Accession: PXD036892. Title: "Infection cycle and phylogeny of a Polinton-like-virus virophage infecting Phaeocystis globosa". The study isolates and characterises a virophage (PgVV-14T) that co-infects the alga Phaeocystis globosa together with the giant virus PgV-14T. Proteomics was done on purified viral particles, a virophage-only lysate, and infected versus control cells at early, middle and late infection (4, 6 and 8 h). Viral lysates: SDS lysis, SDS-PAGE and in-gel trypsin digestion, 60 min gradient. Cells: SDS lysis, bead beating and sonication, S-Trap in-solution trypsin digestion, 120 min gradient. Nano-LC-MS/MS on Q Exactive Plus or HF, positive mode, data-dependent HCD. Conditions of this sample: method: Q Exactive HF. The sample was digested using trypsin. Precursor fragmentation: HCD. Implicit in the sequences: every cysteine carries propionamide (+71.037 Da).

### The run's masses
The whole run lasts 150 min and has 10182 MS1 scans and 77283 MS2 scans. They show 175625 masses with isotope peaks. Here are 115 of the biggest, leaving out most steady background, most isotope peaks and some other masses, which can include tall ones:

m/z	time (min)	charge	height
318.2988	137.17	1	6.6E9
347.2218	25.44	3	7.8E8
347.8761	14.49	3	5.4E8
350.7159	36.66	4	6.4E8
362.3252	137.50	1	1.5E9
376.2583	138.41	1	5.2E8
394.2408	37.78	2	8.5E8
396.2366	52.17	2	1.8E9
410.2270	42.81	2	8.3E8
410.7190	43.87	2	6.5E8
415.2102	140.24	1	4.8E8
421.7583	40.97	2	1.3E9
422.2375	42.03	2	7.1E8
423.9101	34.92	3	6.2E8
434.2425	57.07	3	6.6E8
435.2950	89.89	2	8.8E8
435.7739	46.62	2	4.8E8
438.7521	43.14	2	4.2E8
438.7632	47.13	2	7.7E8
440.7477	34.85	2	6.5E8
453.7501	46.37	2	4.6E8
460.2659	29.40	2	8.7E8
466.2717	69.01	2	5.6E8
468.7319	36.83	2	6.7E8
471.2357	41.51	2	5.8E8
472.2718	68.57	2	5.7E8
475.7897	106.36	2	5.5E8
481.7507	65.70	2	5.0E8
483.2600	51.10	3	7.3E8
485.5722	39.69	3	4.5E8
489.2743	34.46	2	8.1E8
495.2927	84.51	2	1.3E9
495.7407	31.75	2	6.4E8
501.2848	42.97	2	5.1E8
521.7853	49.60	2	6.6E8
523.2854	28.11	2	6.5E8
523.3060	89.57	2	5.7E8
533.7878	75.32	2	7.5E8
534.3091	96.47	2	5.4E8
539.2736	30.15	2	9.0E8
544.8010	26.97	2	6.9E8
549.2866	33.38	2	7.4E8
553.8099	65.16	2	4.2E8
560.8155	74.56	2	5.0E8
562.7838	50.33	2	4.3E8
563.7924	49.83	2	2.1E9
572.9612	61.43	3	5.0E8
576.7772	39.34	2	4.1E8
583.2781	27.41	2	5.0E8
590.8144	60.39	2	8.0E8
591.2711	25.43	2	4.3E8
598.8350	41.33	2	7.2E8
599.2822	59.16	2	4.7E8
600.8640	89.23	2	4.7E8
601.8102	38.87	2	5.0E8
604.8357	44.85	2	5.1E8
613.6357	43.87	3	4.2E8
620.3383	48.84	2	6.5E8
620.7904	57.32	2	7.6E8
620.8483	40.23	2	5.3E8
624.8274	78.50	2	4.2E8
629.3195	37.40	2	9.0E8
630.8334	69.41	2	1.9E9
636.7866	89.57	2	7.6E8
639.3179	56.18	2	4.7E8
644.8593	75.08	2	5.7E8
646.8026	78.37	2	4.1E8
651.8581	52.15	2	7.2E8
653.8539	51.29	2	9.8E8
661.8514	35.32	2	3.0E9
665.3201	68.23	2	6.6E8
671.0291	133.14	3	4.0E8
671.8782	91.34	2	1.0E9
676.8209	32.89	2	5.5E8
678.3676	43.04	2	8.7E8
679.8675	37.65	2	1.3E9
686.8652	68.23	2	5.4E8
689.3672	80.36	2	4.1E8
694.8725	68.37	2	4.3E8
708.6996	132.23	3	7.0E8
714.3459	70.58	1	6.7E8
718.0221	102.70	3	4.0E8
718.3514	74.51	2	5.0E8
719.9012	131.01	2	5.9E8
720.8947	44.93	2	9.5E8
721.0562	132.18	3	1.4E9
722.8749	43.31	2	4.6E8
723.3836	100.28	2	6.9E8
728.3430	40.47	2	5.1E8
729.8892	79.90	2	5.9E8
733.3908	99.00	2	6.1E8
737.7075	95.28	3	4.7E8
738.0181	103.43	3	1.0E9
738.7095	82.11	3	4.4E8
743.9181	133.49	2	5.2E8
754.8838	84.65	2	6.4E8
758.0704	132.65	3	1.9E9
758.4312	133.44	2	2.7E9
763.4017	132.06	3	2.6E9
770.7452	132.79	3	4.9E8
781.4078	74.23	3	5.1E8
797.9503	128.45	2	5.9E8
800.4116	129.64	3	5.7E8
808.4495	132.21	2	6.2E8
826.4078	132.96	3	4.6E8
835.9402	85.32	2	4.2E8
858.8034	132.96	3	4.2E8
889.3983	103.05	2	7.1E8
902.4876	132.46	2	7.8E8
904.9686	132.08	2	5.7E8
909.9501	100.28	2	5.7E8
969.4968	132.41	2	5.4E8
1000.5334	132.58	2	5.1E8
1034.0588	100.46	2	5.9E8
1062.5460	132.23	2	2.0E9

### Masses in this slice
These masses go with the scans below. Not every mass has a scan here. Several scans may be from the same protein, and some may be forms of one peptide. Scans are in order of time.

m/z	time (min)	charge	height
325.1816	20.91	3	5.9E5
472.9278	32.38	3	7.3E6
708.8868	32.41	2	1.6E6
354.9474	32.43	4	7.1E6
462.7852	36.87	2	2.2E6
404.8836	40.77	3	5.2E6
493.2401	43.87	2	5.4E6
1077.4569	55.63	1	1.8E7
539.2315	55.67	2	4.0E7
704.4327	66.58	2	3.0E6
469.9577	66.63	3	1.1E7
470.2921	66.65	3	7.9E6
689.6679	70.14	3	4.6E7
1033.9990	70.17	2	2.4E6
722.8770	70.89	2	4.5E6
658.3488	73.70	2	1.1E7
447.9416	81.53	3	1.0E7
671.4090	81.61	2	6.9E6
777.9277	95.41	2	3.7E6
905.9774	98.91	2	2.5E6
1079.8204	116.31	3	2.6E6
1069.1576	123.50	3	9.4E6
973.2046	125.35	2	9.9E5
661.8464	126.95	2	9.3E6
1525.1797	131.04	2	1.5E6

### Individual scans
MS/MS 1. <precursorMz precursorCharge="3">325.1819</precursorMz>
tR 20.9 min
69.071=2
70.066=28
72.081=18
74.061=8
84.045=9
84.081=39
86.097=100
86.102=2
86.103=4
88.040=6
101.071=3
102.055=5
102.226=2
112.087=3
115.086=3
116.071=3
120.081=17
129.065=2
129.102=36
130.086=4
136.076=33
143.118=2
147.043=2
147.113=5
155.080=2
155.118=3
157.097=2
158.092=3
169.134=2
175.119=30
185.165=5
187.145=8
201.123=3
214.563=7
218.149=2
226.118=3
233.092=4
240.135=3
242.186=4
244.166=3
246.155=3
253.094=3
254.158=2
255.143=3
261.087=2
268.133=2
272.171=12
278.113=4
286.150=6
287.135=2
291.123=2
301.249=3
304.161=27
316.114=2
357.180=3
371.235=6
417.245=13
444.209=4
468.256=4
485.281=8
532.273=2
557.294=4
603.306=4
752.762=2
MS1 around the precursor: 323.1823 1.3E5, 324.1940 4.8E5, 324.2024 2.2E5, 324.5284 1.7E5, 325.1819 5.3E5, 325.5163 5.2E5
Identified fragments:
mz,ion
175.119,y(1) +R
304.161,y(2) +E
417.245,y(3) +I
532.273,y(4) +D
603.306,y(5) +A
242.186,b(2) +LK
557.294,b(5) +EAD
158.092,y(1)-NH3
286.150,y(2)-H2O
287.135,y(2)-NH3
316.114,int. EAD
444.209,int. KEAD
84.045,immonium E-H2O
84.081,immonium K-NH3
86.097,immonium L/I
88.040,immonium D
102.055,immonium E
112.087,immonium R-NH3
Plausible peptides:
1. LKEADIER (98%)

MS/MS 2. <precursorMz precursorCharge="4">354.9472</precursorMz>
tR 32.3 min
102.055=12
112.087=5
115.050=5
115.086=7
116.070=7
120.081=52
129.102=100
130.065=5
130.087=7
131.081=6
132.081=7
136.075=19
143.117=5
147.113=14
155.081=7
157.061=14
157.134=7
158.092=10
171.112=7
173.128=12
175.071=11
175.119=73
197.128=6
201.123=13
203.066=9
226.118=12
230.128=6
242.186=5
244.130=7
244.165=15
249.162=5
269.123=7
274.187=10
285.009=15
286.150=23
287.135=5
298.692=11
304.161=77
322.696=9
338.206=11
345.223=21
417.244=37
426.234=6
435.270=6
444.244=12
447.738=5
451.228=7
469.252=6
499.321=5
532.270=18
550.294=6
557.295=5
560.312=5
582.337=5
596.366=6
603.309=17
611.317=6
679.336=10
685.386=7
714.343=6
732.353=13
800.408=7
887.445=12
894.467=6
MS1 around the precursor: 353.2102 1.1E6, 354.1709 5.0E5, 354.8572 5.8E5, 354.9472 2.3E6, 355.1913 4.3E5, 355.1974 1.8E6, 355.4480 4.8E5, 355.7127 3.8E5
Against scan 1, this peptide measures about 443.24 Da heavier. The peaks in common include that scan's y(1), y(2), y(3), y(4) and y(5).
Identified fragments:
mz,ion
175.119,y(1) +R
304.161,y(2) +E
417.244,y(3) +I
532.270,y(4) +D
603.309,y(5) +A
732.353,y(6) +E
201.123,b(2) +LS
444.244,b(4) +DK
158.092,y(1)-NH3
286.150,y(2)-H2O
287.135,y(2)-NH3
714.343,y(6)-H2O
426.234,b(4)-H2O
173.128,a(2)
499.321,int. KLKE
102.055,immonium E
112.087,immonium R-NH3
Plausible peptides:
1. LSDKLKEADIER (99%)

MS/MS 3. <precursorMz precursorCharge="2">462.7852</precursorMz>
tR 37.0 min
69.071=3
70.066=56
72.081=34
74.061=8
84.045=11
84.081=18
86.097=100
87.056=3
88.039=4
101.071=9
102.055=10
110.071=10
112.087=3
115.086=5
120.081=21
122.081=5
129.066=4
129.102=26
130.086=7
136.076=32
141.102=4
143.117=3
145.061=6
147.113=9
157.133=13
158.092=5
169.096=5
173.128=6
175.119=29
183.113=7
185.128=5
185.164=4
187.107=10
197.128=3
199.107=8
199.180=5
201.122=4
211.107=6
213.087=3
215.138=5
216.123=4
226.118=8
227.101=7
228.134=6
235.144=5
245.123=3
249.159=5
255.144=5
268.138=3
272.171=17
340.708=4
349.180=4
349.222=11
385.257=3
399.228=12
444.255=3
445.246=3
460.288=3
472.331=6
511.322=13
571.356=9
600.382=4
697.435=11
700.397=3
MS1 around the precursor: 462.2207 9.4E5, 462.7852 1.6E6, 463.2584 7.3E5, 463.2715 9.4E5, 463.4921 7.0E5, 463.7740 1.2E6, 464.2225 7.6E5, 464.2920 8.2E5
Identified fragments:
mz,ion
175.119,y(1) +R
600.382,y(5)
697.435,y(6) +P
349.222,y(6)++
228.134,b(2) +LN
158.092,y(1)-NH3
340.708,y(6)-NH3++
211.107,b(2)-NH3
226.118,int. PQ
70.066,immonium P
72.081,immonium V
84.045,immonium Q-NH3
86.097,immonium L/I
87.056,immonium N
101.071,immonium Q
112.087,immonium R-NH3
Plausible peptides:
1. LNPQVVVR (95%)

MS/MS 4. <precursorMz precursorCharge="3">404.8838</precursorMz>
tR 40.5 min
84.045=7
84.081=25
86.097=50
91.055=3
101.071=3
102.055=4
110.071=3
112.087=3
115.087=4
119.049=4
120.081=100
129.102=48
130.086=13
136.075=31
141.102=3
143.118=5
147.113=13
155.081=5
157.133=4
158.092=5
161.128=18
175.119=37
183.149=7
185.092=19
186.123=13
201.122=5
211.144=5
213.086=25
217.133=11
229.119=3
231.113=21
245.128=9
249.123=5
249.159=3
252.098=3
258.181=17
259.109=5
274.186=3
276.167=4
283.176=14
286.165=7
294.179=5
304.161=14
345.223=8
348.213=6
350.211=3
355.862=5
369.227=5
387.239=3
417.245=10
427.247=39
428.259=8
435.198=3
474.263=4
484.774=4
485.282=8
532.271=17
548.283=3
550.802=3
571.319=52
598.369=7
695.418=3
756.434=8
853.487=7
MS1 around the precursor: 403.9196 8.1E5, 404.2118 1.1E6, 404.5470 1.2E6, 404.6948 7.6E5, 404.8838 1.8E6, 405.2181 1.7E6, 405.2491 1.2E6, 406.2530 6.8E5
Identified fragments:
mz,ion
175.119,y(1) +R
345.223,y(3) +GI
474.263,y(4) +E
571.319,y(5) +P
286.165,y(5)++
350.211,y(6)++ +K
756.434,y(7) +G
853.487,y(8) +P
427.247,y(8)++
355.862,y(10)+++ +PD
245.128,b(2) +FP
158.092,y(1)-NH3
217.133,a(2)
155.081,int. PG
185.092,int. PD-CO
186.123,int. GK
213.086,int. PD
283.176,int. PGK
84.045,immonium E-H2O
84.081,immonium K-NH3
86.097,immonium L/I
102.055,immonium E
112.087,immonium R-NH3
120.081,immonium F
Plausible peptides:
1. FPDPGKPEGIR (99%)

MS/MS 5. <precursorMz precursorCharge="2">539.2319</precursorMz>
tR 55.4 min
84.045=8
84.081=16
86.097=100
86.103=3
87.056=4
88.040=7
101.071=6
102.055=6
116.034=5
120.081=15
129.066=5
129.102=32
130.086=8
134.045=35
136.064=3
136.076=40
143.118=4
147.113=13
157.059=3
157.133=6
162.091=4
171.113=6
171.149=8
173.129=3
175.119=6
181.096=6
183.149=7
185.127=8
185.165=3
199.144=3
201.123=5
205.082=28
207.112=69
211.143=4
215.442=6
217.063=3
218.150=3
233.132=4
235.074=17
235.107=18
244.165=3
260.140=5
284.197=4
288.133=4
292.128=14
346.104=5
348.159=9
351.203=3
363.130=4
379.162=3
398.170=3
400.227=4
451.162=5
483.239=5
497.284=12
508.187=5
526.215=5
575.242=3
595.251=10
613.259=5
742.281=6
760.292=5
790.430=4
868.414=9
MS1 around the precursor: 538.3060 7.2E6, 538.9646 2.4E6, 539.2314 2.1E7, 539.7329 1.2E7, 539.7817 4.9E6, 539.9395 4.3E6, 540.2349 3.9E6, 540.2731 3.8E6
Identified fragments:
mz,ion
134.045,y(1) +D
205.082,y(2) +A
235.107,b(2) +SF
398.170,b(3) +Y
613.259,b(5) +QS
760.292,b(6) +M[Oxidation]
116.034,y(1)-H2O
595.251,b(5)-H2O
742.281,b(6)-H2O
207.112,a(2)
157.133,int. IA-CO
185.127,int. IA
217.063,int. SM[Oxidation]-H2O
235.074,int. SM[Oxidation]
292.128,int. YQ
348.159,int. SM[Oxidation]I
363.130,int. QSM[Oxidation]
379.162,int. YQS
84.045,immonium Q-NH3
86.097,immonium L/I
88.040,immonium D
101.071,immonium Q
120.081,immonium F
136.076,immonium Y
Plausible peptides:
1. SFYQSM[Oxidation]IAD (99%)

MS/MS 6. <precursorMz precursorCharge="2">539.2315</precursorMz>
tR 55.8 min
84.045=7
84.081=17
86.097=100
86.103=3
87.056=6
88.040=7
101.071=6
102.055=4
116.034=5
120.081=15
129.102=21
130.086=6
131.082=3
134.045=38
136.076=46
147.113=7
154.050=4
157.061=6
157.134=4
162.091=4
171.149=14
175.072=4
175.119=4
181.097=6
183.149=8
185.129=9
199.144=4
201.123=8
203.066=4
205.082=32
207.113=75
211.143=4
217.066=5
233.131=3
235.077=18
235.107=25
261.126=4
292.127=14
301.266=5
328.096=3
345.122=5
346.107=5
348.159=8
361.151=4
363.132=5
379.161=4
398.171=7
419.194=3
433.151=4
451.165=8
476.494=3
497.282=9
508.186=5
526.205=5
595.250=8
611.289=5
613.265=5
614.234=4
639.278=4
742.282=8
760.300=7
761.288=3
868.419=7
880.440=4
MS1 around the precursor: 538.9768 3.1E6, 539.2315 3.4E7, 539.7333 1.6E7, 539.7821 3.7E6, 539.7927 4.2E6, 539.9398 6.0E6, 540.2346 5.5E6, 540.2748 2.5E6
Same precursor as scan 5 and at about the same time. Recurring here: that scan's b(2), b(3), b(5), b(6), y(1) and y(2).
Identified fragments:
mz,ion
134.045,y(1) +D
205.082,y(2) +A
235.107,b(2) +SF
398.171,b(3) +Y
613.265,b(5) +QS
760.300,b(6) +M[Oxidation]
116.034,y(1)-H2O
595.250,b(5)-H2O
742.282,b(6)-H2O
207.113,a(2)
157.134,int. IA-CO
185.129,int. IA
233.131,int. M[Oxidation]I-CO
261.126,int. M[Oxidation]I
292.127,int. YQ
345.122,int. QSM[Oxidation]-H2O
348.159,int. SM[Oxidation]I
361.151,int. YQS-H2O
363.132,int. QSM[Oxidation]
379.161,int. YQS
419.194,int. SM[Oxidation]IA
84.045,immonium Q-NH3
86.097,immonium L/I
88.040,immonium D
101.071,immonium Q
120.081,immonium F
136.076,immonium Y
Plausible peptides:
1. SFYQSM[Oxidation]IAD (99%)

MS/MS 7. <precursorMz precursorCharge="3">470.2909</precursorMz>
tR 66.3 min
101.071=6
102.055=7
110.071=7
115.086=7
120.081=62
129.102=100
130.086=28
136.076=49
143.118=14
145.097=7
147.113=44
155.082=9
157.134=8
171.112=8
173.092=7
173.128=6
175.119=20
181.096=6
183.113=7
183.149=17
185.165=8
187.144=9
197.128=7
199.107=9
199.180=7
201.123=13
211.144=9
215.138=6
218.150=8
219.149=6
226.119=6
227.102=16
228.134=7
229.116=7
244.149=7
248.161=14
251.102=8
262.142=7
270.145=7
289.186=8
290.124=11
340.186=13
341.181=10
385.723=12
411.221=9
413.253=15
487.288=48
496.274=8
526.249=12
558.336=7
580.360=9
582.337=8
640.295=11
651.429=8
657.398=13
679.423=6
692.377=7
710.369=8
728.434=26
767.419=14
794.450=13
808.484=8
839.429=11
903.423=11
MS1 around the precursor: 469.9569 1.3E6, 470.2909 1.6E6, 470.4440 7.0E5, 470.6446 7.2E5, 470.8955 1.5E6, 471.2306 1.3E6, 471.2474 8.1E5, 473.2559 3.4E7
Identified fragments:
mz,ion
147.113,y(1) +K
218.150,y(2) +A
289.186,y(3) +A
145.097,y(3)++
487.288,y(5) +PT
244.149,y(5)++
657.398,y(7) +GL
728.434,y(8) +A
808.484,b(8)
129.102,y(1)-H2O
130.086,y(1)-NH3
201.123,y(2)-NH3
228.134,int. VAG
270.145,int. PTA
340.186,int. PEI
341.181,int. PTAA
102.055,immonium E
Plausible peptides:
1. LKPEIVAGLPTAAK selected as M+1 (99%)

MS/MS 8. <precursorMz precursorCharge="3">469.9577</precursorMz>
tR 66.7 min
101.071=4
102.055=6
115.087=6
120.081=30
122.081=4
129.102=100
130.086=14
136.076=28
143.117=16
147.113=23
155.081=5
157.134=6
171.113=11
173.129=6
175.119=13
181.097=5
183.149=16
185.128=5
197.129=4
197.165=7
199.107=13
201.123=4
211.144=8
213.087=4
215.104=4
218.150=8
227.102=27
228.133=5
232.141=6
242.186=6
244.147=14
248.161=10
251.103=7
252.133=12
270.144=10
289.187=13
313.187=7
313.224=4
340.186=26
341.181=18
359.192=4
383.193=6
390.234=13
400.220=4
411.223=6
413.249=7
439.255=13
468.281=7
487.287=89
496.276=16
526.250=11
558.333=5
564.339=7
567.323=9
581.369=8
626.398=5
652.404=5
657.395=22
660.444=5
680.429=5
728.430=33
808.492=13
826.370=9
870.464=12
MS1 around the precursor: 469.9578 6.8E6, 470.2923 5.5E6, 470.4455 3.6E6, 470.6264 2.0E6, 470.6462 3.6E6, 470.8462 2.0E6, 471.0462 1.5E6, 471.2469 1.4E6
Identified fragments:
mz,ion
147.113,y(1) +K
218.150,y(2) +A
289.187,y(3) +A
390.234,y(4) +T
487.287,y(5) +P
244.147,y(5)++
657.395,y(7) +GL
728.430,y(8) +A
242.186,b(2) +LK
468.281,b(4) +PE
581.369,b(5) +I
680.429,b(6) +V
808.492,b(8) +AG
129.102,y(1)-H2O
130.086,y(1)-NH3
201.123,y(2)-NH3
564.339,b(5)-NH3
228.133,int. VAG
252.133,int. PTA-H2O
270.144,int. PTA
340.186,int. PEI
341.181,int. PTAA
439.255,int. PEIV
102.055,immonium E
Plausible peptides:
1. LKPEIVAGLPTAAK (99%)

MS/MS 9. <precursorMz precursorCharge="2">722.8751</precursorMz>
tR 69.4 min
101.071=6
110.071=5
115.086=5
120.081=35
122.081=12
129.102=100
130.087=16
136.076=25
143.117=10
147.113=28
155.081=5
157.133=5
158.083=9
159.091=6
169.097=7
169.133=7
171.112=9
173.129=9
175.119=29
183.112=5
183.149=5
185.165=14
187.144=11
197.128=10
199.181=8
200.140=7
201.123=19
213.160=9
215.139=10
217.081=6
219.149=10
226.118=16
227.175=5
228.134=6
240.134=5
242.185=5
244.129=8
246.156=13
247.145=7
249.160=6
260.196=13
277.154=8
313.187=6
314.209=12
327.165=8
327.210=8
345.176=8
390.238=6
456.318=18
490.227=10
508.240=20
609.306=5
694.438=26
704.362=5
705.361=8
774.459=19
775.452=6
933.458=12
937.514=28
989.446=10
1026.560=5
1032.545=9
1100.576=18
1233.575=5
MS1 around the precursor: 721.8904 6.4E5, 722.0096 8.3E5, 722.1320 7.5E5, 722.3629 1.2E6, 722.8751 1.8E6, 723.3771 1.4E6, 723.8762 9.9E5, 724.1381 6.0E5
Identified fragments: none
Plausible peptides: unassigned

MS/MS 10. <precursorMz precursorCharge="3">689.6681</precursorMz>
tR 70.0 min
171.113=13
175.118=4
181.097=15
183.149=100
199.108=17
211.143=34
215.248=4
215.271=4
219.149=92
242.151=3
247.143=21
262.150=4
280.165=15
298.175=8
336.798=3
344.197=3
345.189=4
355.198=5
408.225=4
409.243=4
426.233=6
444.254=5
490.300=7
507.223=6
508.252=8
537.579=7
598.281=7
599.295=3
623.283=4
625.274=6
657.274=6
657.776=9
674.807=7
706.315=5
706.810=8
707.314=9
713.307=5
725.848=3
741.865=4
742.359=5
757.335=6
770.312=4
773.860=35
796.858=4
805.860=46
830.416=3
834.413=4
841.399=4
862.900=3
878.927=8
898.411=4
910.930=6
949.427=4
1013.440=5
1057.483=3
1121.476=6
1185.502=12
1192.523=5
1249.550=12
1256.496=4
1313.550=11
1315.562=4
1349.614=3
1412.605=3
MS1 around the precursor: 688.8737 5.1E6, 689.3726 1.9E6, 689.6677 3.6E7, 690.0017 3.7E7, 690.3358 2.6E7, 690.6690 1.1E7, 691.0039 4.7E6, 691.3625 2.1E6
Identified fragments:
mz,ion
175.118,y(1) +R
262.150,y(2) +S
508.252,y(4) +VM[Oxidation]
623.283,y(5) +D
770.312,y(6) +M[Oxidation]
898.411,y(7) +K
1013.440,y(8) +D
507.223,y(8)++
1185.502,y(10) +GD
1313.550,y(12) +GA
657.274,y(12)++
1412.605,y(13) +V
706.810,y(13)++
757.335,y(14)++ +T
805.860,y(15)++ +P
910.930,y(17)++ +PL
247.143,b(2) +FV
344.197,b(3) +P
345.189,y(3)-CH4SO
444.254,y(4)-CH4SO
706.315,y(6)-CH4SO
834.413,y(7)-CH4SO
1192.523,y(11)-CH4SO
1249.550,y(12)-CH4SO
625.274,y(12)-CH4SO++
674.807,y(13)-CH4SO++
773.860,y(15)-CH4SO++
796.858,y(15)-H2O++
878.927,y(17)-CH4SO++
219.149,a(2)
280.165,int. PTV-H2O
298.175,int. PTV
355.198,int. PTVG
409.243,int. PLPT
426.233,int. PTVGA
657.776,y(12)++ isotope
707.314,y(13)++ isotope
Plausible peptides:
1. FVPLPTVGAGDDKM[Oxidation]DVM[Oxidation]SR (99%)

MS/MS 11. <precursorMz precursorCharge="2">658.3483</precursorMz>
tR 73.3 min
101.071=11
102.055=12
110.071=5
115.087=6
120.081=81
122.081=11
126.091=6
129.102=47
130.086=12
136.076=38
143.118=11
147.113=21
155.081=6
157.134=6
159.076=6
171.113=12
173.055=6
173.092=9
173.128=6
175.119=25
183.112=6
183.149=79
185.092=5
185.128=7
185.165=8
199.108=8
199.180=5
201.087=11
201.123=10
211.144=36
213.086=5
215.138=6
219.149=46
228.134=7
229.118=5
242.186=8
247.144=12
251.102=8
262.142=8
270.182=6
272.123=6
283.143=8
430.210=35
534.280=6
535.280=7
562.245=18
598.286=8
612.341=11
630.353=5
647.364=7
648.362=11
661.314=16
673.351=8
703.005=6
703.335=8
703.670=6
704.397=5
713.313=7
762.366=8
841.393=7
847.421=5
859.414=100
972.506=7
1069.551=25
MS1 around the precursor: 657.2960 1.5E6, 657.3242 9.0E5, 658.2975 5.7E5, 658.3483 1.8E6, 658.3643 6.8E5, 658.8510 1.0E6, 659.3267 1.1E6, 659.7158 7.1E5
Compared with scan 10, the neutral mass is about 751.30 Da lighter. The peaks in common include that scan's b(2). Shifted by that mass, divided by the ion's charge: scan 10's y(7) to 147.113 (y(1) here), y(8) to 262.142 (y(2) here), y(12) to 562.245 (y(6) here), y(13) to 661.314 (y(7) here), y(15)++ to 430.210 (y(9)++ here).
Identified fragments:
mz,ion
147.113,y(1) +K
262.142,y(2) +D
562.245,y(6)
661.314,y(7) +V
762.366,y(8) +T
859.414,y(9) +P
430.210,y(9)++
972.506,y(10) +L
1069.551,y(11) +P
535.280,y(11)++
247.144,b(2) +FV
129.102,y(1)-H2O
130.086,y(1)-NH3
219.149,a(2)
171.113,int. PT-CO
173.055,int. GD
173.128,int. TV-CO
183.112,int. TV-H2O
183.149,int. PL-CO
199.108,int. PT
201.123,int. TV
211.144,int. PL
228.134,int. VGA
120.081,immonium F
Plausible peptides:
1. FVPLPTVGAGDDK (99%)

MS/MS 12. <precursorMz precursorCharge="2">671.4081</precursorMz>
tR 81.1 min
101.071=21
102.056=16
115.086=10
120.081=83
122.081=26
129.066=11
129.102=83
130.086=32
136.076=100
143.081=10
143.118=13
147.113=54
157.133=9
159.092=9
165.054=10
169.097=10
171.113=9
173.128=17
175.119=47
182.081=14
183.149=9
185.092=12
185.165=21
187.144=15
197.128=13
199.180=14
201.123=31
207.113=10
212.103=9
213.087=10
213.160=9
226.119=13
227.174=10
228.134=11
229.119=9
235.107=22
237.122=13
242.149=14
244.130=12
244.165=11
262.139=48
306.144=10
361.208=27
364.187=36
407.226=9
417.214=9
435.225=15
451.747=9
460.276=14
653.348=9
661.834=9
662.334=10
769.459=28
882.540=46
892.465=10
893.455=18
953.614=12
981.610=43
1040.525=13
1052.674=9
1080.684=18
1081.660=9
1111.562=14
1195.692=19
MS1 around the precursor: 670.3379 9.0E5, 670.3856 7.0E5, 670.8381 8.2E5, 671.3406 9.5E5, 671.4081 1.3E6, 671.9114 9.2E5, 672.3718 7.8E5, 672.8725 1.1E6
Identified fragments:
mz,ion
147.113,y(1) +K
262.139,y(2) +D
361.208,y(3) +V
460.276,y(4) +V
769.459,b(7)
882.540,b(8) +L
981.610,b(9) +V
1080.684,b(10) +V
129.102,y(1)-H2O
130.086,y(1)-NH3
244.130,y(2)-H2O
953.614,a(9)
1052.674,a(10)
102.056,immonium E
Plausible peptides:
1. VREIASLLVVDK (90%)

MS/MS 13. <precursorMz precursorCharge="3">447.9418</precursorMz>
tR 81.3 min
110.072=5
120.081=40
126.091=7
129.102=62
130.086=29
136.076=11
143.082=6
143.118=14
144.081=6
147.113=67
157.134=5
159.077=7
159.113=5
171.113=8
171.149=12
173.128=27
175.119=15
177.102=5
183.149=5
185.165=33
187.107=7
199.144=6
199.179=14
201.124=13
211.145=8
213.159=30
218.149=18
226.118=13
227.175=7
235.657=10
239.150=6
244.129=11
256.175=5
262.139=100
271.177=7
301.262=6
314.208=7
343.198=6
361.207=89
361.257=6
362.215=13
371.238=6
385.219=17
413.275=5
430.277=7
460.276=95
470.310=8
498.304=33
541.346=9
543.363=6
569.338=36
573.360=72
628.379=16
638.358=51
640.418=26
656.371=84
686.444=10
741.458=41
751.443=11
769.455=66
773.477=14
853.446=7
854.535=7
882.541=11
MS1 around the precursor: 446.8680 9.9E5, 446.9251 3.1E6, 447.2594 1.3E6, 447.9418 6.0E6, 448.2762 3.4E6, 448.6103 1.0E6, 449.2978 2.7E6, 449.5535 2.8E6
The same neutral mass as scan 12, in a different charge state and at about the same time. Shared peaks include scan 12's b(7), b(8), y(1), y(2), y(3) and y(4).
Identified fragments:
mz,ion
147.113,y(1) +K
262.139,y(2) +D
361.207,y(3) +V
460.276,y(4) +V
573.360,y(5) +L
686.444,y(6) +L
773.477,y(7) +S
256.175,b(2) +VR
385.219,b(3) +E
498.304,b(4) +I
569.338,b(5) +A
656.371,b(6) +S
769.455,b(7) +L
882.541,b(8) +L
129.102,y(1)-H2O
130.086,y(1)-NH3
244.129,y(2)-H2O
343.198,y(3)-H2O
239.150,b(2)-NH3
120.081,b(2)-NH3++
638.358,b(6)-H2O
751.443,b(7)-H2O
470.310,a(4)
541.346,a(5)
628.379,a(6)
741.458,a(7)
159.077,int. AS
171.149,int. VV-CO
173.128,int. SL-CO
185.165,int. LV-CO
199.144,int. VV
199.179,int. LL-CO
201.124,int. SL
213.159,int. LV
227.175,int. LL
314.208,int. SLL
413.275,int. SLLV
Plausible peptides:
1. VREIASLLVVDK (99%)

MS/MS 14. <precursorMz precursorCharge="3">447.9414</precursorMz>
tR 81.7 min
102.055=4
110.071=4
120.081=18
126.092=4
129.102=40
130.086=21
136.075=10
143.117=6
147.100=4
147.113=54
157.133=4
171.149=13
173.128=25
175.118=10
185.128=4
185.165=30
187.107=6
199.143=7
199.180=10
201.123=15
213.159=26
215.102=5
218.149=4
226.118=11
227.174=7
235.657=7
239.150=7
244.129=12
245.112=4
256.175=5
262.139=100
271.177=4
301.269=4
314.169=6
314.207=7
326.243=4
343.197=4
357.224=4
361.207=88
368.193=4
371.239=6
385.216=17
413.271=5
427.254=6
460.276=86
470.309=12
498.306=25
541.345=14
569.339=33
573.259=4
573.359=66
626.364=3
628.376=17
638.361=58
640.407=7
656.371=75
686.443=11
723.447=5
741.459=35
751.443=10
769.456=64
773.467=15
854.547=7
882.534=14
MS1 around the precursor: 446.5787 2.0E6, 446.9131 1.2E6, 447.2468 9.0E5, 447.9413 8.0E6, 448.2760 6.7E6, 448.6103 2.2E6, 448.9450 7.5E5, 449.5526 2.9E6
Same neutral mass as scan 12, in a different charge state. Shared peaks include scan 12's b(7), b(8), y(1), y(2), y(3) and y(4).
Identified fragments:
mz,ion
147.113,y(1) +K
262.139,y(2) +D
361.207,y(3) +V
460.276,y(4) +V
573.359,y(5) +L
686.443,y(6) +L
773.467,y(7) +S
256.175,b(2) +VR
385.216,b(3) +E
498.306,b(4) +I
569.339,b(5) +A
656.371,b(6) +S
769.456,b(7) +L
882.534,b(8) +L
129.102,y(1)-H2O
130.086,y(1)-NH3
244.129,y(2)-H2O
245.112,y(2)-NH3
343.197,y(3)-H2O
239.150,b(2)-NH3
120.081,b(2)-NH3++
368.193,b(3)-NH3
638.361,b(6)-H2O
751.443,b(7)-H2O
357.224,a(3)
470.309,a(4)
541.345,a(5)
628.376,a(6)
741.459,a(7)
854.547,a(8)
157.133,int. IA-CO
171.149,int. VV-CO
173.128,int. SL-CO
185.128,int. IA
185.165,int. LV-CO
187.107,int. VD-CO
199.143,int. VV
199.180,int. LL-CO
201.123,int. SL
213.159,int. LV
215.102,int. VD
227.174,int. LL
314.169,int. EIA
314.207,int. SLL
326.243,int. LLV
427.254,int. LVVD
102.055,immonium E
Plausible peptides:
1. VREIASLLVVDK (99%)

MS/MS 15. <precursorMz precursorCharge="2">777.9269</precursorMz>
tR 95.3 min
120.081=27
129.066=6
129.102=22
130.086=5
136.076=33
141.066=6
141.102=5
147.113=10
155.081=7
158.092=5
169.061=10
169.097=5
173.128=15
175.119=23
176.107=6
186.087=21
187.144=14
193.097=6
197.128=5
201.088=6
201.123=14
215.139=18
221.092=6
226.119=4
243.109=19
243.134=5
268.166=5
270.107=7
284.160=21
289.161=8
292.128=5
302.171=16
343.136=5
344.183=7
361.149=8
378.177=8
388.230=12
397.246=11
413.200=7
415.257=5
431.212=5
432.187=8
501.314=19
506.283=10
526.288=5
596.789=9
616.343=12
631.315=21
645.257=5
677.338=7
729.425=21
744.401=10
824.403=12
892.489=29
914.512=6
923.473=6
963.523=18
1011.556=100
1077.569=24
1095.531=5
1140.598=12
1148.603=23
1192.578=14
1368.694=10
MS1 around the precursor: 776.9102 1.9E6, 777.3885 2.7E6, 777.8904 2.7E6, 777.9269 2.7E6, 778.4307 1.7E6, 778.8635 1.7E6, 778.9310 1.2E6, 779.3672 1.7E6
Identified fragments:
mz,ion
175.119,y(1) +R
289.161,y(2) +N
388.230,y(3) +V
631.315,y(6) +GGE
744.401,y(7) +I
914.512,y(9) +GL
1011.556,y(10) +P
506.283,y(10)++
1140.598,y(11) +E
201.123,b(2) +SI
302.171,b(3) +T
415.257,b(4) +L
158.092,y(1)-NH3
284.160,b(3)-H2O
397.246,b(4)-H2O
526.288,b(5)-H2O
173.128,a(2)
268.166,int. PGL
344.183,int. TLE
Plausible peptides:
1. SITLEPGLIGGEVNR (99%)
Probable second peptide in the scan: GQGYANAYLDIVNR/2 at m/z 777.39, with b(2) 186.087, b(3) 243.109, y(4) 501.314, y(5) 616.343, y(6) 729.425, y(7) 892.489, y(8) 963.523, y(9) 1077.569, y(10) 1148.603, y(12) 1368.694

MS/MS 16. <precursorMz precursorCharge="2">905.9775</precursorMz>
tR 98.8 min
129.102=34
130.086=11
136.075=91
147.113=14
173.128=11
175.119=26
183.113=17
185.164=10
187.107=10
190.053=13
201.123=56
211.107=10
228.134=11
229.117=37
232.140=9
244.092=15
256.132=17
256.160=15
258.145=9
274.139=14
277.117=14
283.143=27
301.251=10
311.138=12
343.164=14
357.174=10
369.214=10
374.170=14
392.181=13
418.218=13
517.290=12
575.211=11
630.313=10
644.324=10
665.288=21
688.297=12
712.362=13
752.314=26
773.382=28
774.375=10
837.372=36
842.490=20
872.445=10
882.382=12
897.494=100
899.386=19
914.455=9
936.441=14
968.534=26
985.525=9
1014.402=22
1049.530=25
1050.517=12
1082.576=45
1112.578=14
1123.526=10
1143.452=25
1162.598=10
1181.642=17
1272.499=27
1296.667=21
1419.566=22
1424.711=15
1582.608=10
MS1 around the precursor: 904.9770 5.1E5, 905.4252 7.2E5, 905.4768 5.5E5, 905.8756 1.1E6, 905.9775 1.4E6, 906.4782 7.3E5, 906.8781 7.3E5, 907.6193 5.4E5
Identified fragments:
mz,ion
175.119,y(1) +R
232.140,y(2) +G
418.218,y(3) +W
517.290,y(4) +V
897.494,y(8)
968.534,y(9) +A
1082.576,y(10) +N
1181.642,y(11) +V
1296.667,y(12) +D
1424.711,y(13) +Q
187.107,b(2) +SV
274.139,b(3) +S
630.313,b(6) +IQD
914.455,b(9) +VNA
256.132,b(3)-H2O
369.214,b(4)-H2O
712.362,b(7)-NH3
357.174,int. IQD
Plausible peptides:
1. SVSIQDVNAPPSVVWGR (99%)

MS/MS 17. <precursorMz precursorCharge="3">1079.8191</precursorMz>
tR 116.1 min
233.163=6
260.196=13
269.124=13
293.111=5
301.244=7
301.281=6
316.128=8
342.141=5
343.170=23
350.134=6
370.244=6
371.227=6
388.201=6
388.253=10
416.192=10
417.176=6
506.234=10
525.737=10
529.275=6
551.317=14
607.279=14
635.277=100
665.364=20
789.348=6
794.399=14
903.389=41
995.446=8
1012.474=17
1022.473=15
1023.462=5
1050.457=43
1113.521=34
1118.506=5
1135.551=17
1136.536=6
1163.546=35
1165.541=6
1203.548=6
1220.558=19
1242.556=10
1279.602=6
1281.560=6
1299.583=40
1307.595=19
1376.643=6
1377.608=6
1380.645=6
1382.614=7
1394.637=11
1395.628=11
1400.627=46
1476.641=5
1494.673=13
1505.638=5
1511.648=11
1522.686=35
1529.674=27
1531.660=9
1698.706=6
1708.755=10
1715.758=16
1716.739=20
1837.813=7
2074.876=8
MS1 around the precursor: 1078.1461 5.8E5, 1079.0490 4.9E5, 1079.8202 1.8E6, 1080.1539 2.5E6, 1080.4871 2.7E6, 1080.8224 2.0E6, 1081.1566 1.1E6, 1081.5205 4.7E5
Identified fragments:
mz,ion
260.196,y(2) +LK
388.253,y(3) +Q
551.317,y(4) +Y
665.364,y(5) +N
794.399,y(6) +E
1012.474,y(7) +W[Dioxidation]
1113.521,y(8) +T
1242.556,y(9) +E
1299.583,y(10) +G
1400.627,y(11) +T
1529.674,y(12) +E
1715.758,y(13) +W
2074.876,y(17)
1505.638,y(25)++
343.170,b(3) +RAD
506.234,b(4) +Y
635.277,b(5) +E
789.348,b(7) +PG
903.389,b(8) +N
1050.457,b(9) +F
525.737,b(9)++
1163.546,b(10) +L
1220.558,b(11) +G
1307.595,b(12) +S
1394.637,b(13) +S
1522.686,b(14) +Q
1708.755,b(15) +W
1837.813,b(16) +E
370.244,y(3)-H2O
371.227,y(3)-NH3
995.446,y(7)-NH3
1281.560,y(10)-H2O
1382.614,y(11)-H2O
1511.648,y(12)-H2O
1698.706,y(13)-NH3
1203.548,b(11)-NH3
1377.608,b(13)-NH3
607.279,a(5)
1135.551,a(10)
1279.602,a(12)
269.124,int. PGN
293.111,int. YE
316.128,int. WE
350.134,int. ADY
416.192,int. PGNF
417.176,int. WET
529.275,int. PGNFL
Plausible peptides:
1. RADYEPGNFLGSSQWETGETW[Dioxidation]ENYQLK (90%)

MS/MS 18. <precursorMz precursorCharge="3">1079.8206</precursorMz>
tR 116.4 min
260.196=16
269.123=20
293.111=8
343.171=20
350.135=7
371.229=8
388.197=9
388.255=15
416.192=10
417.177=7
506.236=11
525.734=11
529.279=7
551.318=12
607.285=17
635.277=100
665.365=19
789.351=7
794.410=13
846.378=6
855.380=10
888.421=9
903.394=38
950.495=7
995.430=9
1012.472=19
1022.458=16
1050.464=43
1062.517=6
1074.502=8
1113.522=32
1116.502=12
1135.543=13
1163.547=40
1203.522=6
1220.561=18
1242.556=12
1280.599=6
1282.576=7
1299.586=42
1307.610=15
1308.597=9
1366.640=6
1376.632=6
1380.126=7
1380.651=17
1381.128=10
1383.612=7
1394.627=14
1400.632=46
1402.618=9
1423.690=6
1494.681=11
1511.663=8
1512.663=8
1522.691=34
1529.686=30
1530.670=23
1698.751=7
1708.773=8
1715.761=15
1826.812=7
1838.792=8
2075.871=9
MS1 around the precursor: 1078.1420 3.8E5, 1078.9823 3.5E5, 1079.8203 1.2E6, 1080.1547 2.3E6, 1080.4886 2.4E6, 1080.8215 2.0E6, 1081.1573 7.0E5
Same precursor as scan 17 and at about the same time. Recurring here: that scan's y(6), y(7), y(8), y(9), y(10), y(11), y(12) and y(13).
Identified fragments:
mz,ion
260.196,y(2) +LK
388.255,y(3) +Q
551.318,y(4) +Y
665.365,y(5) +N
794.410,y(6) +E
1012.472,y(7) +W[Dioxidation]
1113.522,y(8) +T
1242.556,y(9) +E
1299.586,y(10) +G
1400.632,y(11) +T
1529.686,y(12) +E
1715.761,y(13) +W
343.171,b(3) +RAD
506.236,b(4) +Y
635.277,b(5) +E
789.351,b(7) +PG
903.394,b(8) +N
1050.464,b(9) +F
525.734,b(9)++
1163.547,b(10) +L
1220.561,b(11) +G
1307.610,b(12) +S
1394.627,b(13) +S
1522.691,b(14) +Q
1708.773,b(15) +W
371.229,y(3)-NH3
1383.612,y(11)-NH3
1511.663,y(12)-H2O
1512.663,y(12)-NH3
1376.632,b(13)-H2O
846.378,b(15)-NH3++
607.285,a(5)
1366.640,a(13)
269.123,int. PGN
293.111,int. YE
350.135,int. ADY
416.192,int. PGNF
417.177,int. WET
529.279,int. PGNFL
Plausible peptides:
1. RADYEPGNFLGSSQWETGETW[Dioxidation]ENYQLK (90%)

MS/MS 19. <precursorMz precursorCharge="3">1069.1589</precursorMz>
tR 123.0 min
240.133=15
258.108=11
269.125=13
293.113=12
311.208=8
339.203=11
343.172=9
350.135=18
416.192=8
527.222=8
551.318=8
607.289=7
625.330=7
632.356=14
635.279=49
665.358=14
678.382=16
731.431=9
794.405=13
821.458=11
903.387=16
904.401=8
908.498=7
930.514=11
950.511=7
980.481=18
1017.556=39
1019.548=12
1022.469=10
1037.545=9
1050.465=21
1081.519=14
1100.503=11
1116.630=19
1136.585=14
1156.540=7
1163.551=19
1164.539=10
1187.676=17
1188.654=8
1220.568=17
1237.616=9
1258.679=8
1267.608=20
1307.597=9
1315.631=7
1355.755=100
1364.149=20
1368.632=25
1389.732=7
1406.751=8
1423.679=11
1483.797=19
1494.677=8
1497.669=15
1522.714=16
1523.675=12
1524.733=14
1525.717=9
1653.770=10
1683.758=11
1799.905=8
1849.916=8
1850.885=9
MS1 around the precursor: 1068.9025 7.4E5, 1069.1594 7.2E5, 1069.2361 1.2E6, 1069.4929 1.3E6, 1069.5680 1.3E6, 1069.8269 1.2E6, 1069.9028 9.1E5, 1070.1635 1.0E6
Relative to scan 17, the neutral mass is about 31.98 Da lighter. Recurring here: scan 17's b(9), b(10), b(11), b(12), b(14), y(4), y(5) and y(6). Moved by the same mass: that scan's y(7) to 980.481, y(8) to 1081.519, y(10) to 1267.608, y(11) to 1368.632, y(12) to 1497.669.
Identified fragments:
mz,ion
551.318,y(4)
665.358,y(5) +N
794.405,y(6) +E
980.481,y(7) +W
1081.519,y(8) +T
1267.608,y(10) +GE
1368.632,y(11) +T
1497.669,y(12) +E
1683.758,y(13) +W
343.172,b(3) +RAD
635.279,b(5) +YE
903.387,b(8) +PGN
1050.465,b(9) +F
1163.551,b(10) +L
1220.568,b(11) +G
1307.597,b(12) +S
1522.714,b(14) +SQ
1022.469,a(9)
269.125,int. PGN
350.135,int. ADY
416.192,int. PGNF
Plausible peptides:
1. RADYEPGNFLGSSQWETGETWENYQLK (99%)

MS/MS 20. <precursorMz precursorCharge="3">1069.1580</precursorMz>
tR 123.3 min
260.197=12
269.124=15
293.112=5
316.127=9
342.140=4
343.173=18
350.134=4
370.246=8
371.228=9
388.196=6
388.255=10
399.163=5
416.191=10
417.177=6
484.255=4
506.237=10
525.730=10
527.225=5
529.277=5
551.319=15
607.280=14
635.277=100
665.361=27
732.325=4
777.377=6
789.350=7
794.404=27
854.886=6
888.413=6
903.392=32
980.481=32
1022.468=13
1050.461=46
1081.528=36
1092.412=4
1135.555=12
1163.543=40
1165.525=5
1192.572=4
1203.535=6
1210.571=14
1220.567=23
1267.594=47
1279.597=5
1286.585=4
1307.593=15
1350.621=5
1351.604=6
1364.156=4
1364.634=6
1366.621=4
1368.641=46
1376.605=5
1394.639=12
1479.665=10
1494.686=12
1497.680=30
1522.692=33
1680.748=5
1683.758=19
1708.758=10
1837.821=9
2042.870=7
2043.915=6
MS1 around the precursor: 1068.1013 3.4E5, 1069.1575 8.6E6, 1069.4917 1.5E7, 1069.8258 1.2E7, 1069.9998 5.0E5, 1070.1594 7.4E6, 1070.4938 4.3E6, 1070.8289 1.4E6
The same precursor as scan 19 and at about the same time. Recurring here: that scan's y(5), y(6), y(7), y(8), y(10), y(11), y(12) and y(13).
Identified fragments:
mz,ion
260.197,y(2) +LK
388.255,y(3) +Q
551.319,y(4) +Y
665.361,y(5) +N
794.404,y(6) +E
980.481,y(7) +W
1081.528,y(8) +T
1210.571,y(9) +E
1267.594,y(10) +G
1368.641,y(11) +T
1497.680,y(12) +E
1683.758,y(13) +W
1350.621,y(23)++
343.173,b(3) +RAD
506.237,b(4) +Y
635.277,b(5) +E
732.325,b(6) +P
789.350,b(7) +G
903.392,b(8) +N
1050.461,b(9) +F
525.730,b(9)++
1163.543,b(10) +L
1220.567,b(11) +G
1307.593,b(12) +S
1394.639,b(13) +S
1522.692,b(14) +Q
1708.758,b(15) +W
854.886,b(15)++
1837.821,b(16) +E
370.246,y(3)-H2O
371.228,y(3)-NH3
777.377,y(6)-NH3
1192.572,y(9)-H2O
1351.604,y(11)-NH3
1479.665,y(12)-H2O
1203.535,b(11)-NH3
1376.605,b(13)-H2O
607.280,a(5)
1022.468,a(9)
1135.555,a(10)
1279.597,a(12)
1494.686,a(14)
269.124,int. PGN
293.112,int. YE
316.127,int. WE
350.134,int. ADY
399.163,int. WET-H2O
416.191,int. PGNF
417.177,int. WET
529.277,int. PGNFL
Plausible peptides:
1. RADYEPGNFLGSSQWETGETWENYQLK (99%)

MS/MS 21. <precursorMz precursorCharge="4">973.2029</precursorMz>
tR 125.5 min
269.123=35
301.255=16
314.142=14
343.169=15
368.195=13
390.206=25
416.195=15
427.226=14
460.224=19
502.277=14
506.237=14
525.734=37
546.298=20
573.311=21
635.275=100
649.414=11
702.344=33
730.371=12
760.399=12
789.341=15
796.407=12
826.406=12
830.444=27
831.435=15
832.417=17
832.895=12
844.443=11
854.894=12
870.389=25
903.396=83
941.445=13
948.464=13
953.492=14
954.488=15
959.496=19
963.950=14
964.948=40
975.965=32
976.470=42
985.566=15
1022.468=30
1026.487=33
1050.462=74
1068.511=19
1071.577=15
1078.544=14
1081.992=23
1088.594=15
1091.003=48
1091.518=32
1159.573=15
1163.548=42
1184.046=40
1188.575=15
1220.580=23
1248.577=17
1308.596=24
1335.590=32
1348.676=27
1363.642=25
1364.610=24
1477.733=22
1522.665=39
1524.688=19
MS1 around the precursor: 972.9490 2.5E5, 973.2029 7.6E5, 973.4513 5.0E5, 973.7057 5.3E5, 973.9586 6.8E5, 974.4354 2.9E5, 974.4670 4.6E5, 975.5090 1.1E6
Identified fragments:
mz,ion
460.224,y(4)
573.311,y(5) +L
702.344,y(6) +E
830.444,y(7) +K
1071.577,y(9) +QL
1348.676,y(11) +NY
1477.733,y(12) +E
832.417,y(13)++ +W
975.965,y(16)++ +GET
1026.487,y(17)++ +T
1091.003,y(18)++ +E
1184.046,y(19)++ +W
1363.642,y(23)++
343.169,b(3) +RAD
506.237,b(4) +Y
635.275,b(5) +E
789.341,b(7) +PG
903.396,b(8) +N
1050.462,b(9) +F
525.734,b(9)++
1163.548,b(10) +L
1220.580,b(11) +G
1522.665,b(14) +SSQ
854.894,b(15)++ +W
730.371,y(12)-H2O++
1081.992,y(18)-H2O++
1022.468,a(9)
269.123,int. PGN
976.470,y(16)++ isotope
Plausible peptides:
1. RADYEPGNFLGSSQWETGETWENYQLKELNNGR selected as M+1 (99%)

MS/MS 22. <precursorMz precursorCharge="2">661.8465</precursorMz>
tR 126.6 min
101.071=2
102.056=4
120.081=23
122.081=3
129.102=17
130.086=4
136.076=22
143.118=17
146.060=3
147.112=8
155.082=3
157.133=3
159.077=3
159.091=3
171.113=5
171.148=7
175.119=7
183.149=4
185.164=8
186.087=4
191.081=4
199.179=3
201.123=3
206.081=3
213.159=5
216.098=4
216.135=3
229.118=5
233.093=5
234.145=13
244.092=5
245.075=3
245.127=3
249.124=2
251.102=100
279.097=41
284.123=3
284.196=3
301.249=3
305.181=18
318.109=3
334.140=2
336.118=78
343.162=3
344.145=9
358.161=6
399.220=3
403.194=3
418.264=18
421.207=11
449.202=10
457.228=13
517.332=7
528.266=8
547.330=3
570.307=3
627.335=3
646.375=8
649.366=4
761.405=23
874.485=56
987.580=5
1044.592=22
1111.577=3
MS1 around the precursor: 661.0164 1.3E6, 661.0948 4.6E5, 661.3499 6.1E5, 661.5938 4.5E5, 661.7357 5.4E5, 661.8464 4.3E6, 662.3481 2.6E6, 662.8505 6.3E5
Identified fragments:
mz,ion
147.112,y(1) +K
234.145,y(2) +S
305.181,y(3) +A
418.264,y(4) +L
517.332,y(5) +V
646.375,y(6) +E
761.405,y(7) +D
874.485,y(8) +I
1044.592,y(10) +GI
279.097,b(2) +DY
336.118,b(3) +G
449.202,b(4) +I
129.102,y(1)-H2O
130.086,y(1)-NH3
216.135,y(2)-H2O
318.109,b(3)-H2O
251.102,a(2)
421.207,a(4)
143.118,int. GI-CO
159.077,int. AS
171.113,int. GI
185.164,int. VL-CO
201.123,int. ID-CO
213.159,int. VL
229.118,int. ID
245.075,int. DE
284.196,int. GII
344.145,int. DEV
358.161,int. IDE
399.220,int. GIID
457.228,int. IDEV
102.056,immonium E
136.076,immonium Y
Plausible peptides:
1. DYGIIDEVLASK (99%)

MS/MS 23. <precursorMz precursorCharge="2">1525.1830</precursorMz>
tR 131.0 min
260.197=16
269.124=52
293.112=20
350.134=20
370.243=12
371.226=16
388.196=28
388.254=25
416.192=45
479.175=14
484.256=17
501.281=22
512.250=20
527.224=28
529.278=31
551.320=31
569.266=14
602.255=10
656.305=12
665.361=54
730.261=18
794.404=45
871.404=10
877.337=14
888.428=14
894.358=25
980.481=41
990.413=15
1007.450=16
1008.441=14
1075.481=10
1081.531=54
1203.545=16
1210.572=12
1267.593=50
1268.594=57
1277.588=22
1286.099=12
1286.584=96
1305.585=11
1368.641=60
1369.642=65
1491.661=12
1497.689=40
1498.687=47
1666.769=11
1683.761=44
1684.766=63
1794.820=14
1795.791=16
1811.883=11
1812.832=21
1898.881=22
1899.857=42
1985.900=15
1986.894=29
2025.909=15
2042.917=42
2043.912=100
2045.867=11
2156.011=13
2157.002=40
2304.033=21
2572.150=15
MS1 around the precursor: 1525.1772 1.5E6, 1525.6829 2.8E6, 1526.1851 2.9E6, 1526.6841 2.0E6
Relative to scan 20, this peptide measures about 156.10 Da lighter. The peaks in common include that scan's y(6), y(7), y(8), y(9), y(10), y(11), y(12) and y(13). Shifted by that mass: that scan's b(4) to 350.134 (b(3) here), b(5) to 479.175 (b(4) here), b(9) to 894.358 (b(8) here), b(10) to 1007.450 (b(9) here).
Identified fragments:
mz,ion
260.197,y(2) +LK
388.254,y(3) +Q
551.320,y(4) +Y
665.361,y(5) +N
794.404,y(6) +E
980.481,y(7) +W
1081.531,y(8) +T
1210.572,y(9) +E
1267.593,y(10) +G
1368.641,y(11) +T
1497.689,y(12) +E
1683.761,y(13) +W
1898.881,y(15) +SQ
1985.900,y(16) +S
2042.917,y(17) +G
2156.011,y(18) +L
1286.099,y(22)++
350.134,b(3) +ADY
479.175,b(4) +E
894.358,b(8)
1007.450,b(9) +L
370.243,y(3)-H2O
371.226,y(3)-NH3
1794.820,y(14)-NH3
2025.909,y(17)-NH3
1277.588,y(22)-NH3++
730.261,b(7)-NH3
877.337,b(8)-NH3
990.413,b(9)-NH3
269.124,int. PGN
293.112,int. YE
416.192,int. PGNF
529.278,int. PGNFL
1268.594,y(10) isotope
1369.642,y(11) isotope
1498.687,y(12) isotope
1684.766,y(13) isotope
1986.894,y(16) isotope
2043.912,y(17) isotope
Plausible peptides:
1. ADYEPGNFLGSSQWETGETWENYQLK (99%)

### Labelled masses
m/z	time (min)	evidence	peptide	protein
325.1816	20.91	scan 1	LKEADIER	Vesicle-fusing ATPase (A0A7S0F3T3)
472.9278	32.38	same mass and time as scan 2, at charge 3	LSDKLKEADIER	Vesicle-fusing ATPase (A0A7S0F3T3)
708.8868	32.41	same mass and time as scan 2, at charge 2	LSDKLKEADIER	Vesicle-fusing ATPase (A0A7S0F3T3)
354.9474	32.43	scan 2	LSDKLKEADIER	Vesicle-fusing ATPase (A0A7S0F3T3)
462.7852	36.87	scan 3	LNPQVVVR	D-lactate dehydrogenase (cytochrome) (A0A7S0E4U2)
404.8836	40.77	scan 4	FPDPGKPEGIR	ABC transporter domain-containing protein (A0A7S0EZM8)
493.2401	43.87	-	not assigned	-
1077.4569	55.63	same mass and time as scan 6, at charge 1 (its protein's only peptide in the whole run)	SFYQSM[Oxidation]IAD	Diphthine--ammonia ligase (A0A7S0HXW9) (rests on one peptide)
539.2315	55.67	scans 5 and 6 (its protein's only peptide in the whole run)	SFYQSM[Oxidation]IAD	Diphthine--ammonia ligase (A0A7S0HXW9) (rests on one peptide)
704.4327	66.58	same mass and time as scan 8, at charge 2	LKPEIVAGLPTAAK	ABC transporter domain-containing protein (A0A7S0EZM8)
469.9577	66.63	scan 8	LKPEIVAGLPTAAK	ABC transporter domain-containing protein (A0A7S0EZM8)
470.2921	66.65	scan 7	LKPEIVAGLPTAAK selected as M+1	ABC transporter domain-containing protein (A0A7S0EZM8)
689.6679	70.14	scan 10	FVPLPTVGAGDDKM[Oxidation]DVM[Oxidation]SR	ATP-dependent Clp protease proteolytic subunit (A0A7S0EWF6)
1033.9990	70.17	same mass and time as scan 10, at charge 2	FVPLPTVGAGDDKM[Oxidation]DVM[Oxidation]SR	ATP-dependent Clp protease proteolytic subunit (A0A7S0EWF6)
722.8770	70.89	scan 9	not assigned	-
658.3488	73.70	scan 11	FVPLPTVGAGDDK	ATP-dependent Clp protease proteolytic subunit (A0A7S0EWF6)
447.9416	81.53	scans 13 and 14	VREIASLLVVDK	Vesicle-fusing ATPase (A0A7S0F3T3)
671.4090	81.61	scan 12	VREIASLLVVDK	Vesicle-fusing ATPase (A0A7S0F3T3)
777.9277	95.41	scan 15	SITLEPGLIGGEVNR	D-lactate dehydrogenase (cytochrome) (A0A7S0E4U2)
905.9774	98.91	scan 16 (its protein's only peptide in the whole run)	SVSIQDVNAPPSVVWGR	Coenzyme Q-binding protein COQ10 START domain-containing protein (A0A7S0EWP7) (rests on one peptide)
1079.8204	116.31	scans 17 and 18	RADYEPGNFLGSSQWETGETW[Dioxidation]ENYQLK	Uncharacterized protein (A0A7S0E1K9)
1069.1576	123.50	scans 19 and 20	RADYEPGNFLGSSQWETGETWENYQLK	Uncharacterized protein (A0A7S0E1K9)
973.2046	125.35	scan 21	RADYEPGNFLGSSQWETGETWENYQLKELNNGR selected as M+1	Uncharacterized protein (A0A7S0E1K9)
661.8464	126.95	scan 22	DYGIIDEVLASK	ATP-dependent Clp protease proteolytic subunit (A0A7S0EWF6)
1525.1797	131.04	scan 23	ADYEPGNFLGSSQWETGETWENYQLK	Uncharacterized protein (A0A7S0E1K9)

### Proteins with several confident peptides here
- Scans 1, 2, 12, 13 and 14: 3 peptides of Vesicle-fusing ATPase (PANT1444_LOCUS16954, A0A7S0F3T3, Phaeocystis antarctica). These scans cover residues 77-88 and 158-169 of its 209 residues.
- Scans 3 and 15: 2 peptides of D-lactate dehydrogenase (cytochrome) (PANT1444_LOCUS3866, A0A7S0E4U2, Phaeocystis antarctica). These scans cover residues 85-92 and 153-167 of its 467 residues.
- Scans 4, 7 and 8: 2 peptides of ABC transporter domain-containing protein (PANT1444_LOCUS14622, A0A7S0EZM8, Phaeocystis antarctica). These scans cover residues 75-88 and 136-146 of its 219 residues.
- Scans 10, 11 and 22: 3 peptides of ATP-dependent Clp protease proteolytic subunit (PANT1444_LOCUS13481, A0A7S0EWF6, Phaeocystis antarctica). These scans cover residues 65-83 and 242-253 of its 267 residues.
- Scans 17, 18, 19, 20, 21 and 23: 3 peptides of Uncharacterized protein (PANT1444_LOCUS1694, A0A7S0E1K9, Phaeocystis antarctica). These scans cover residues 129-161 of its 192 residues.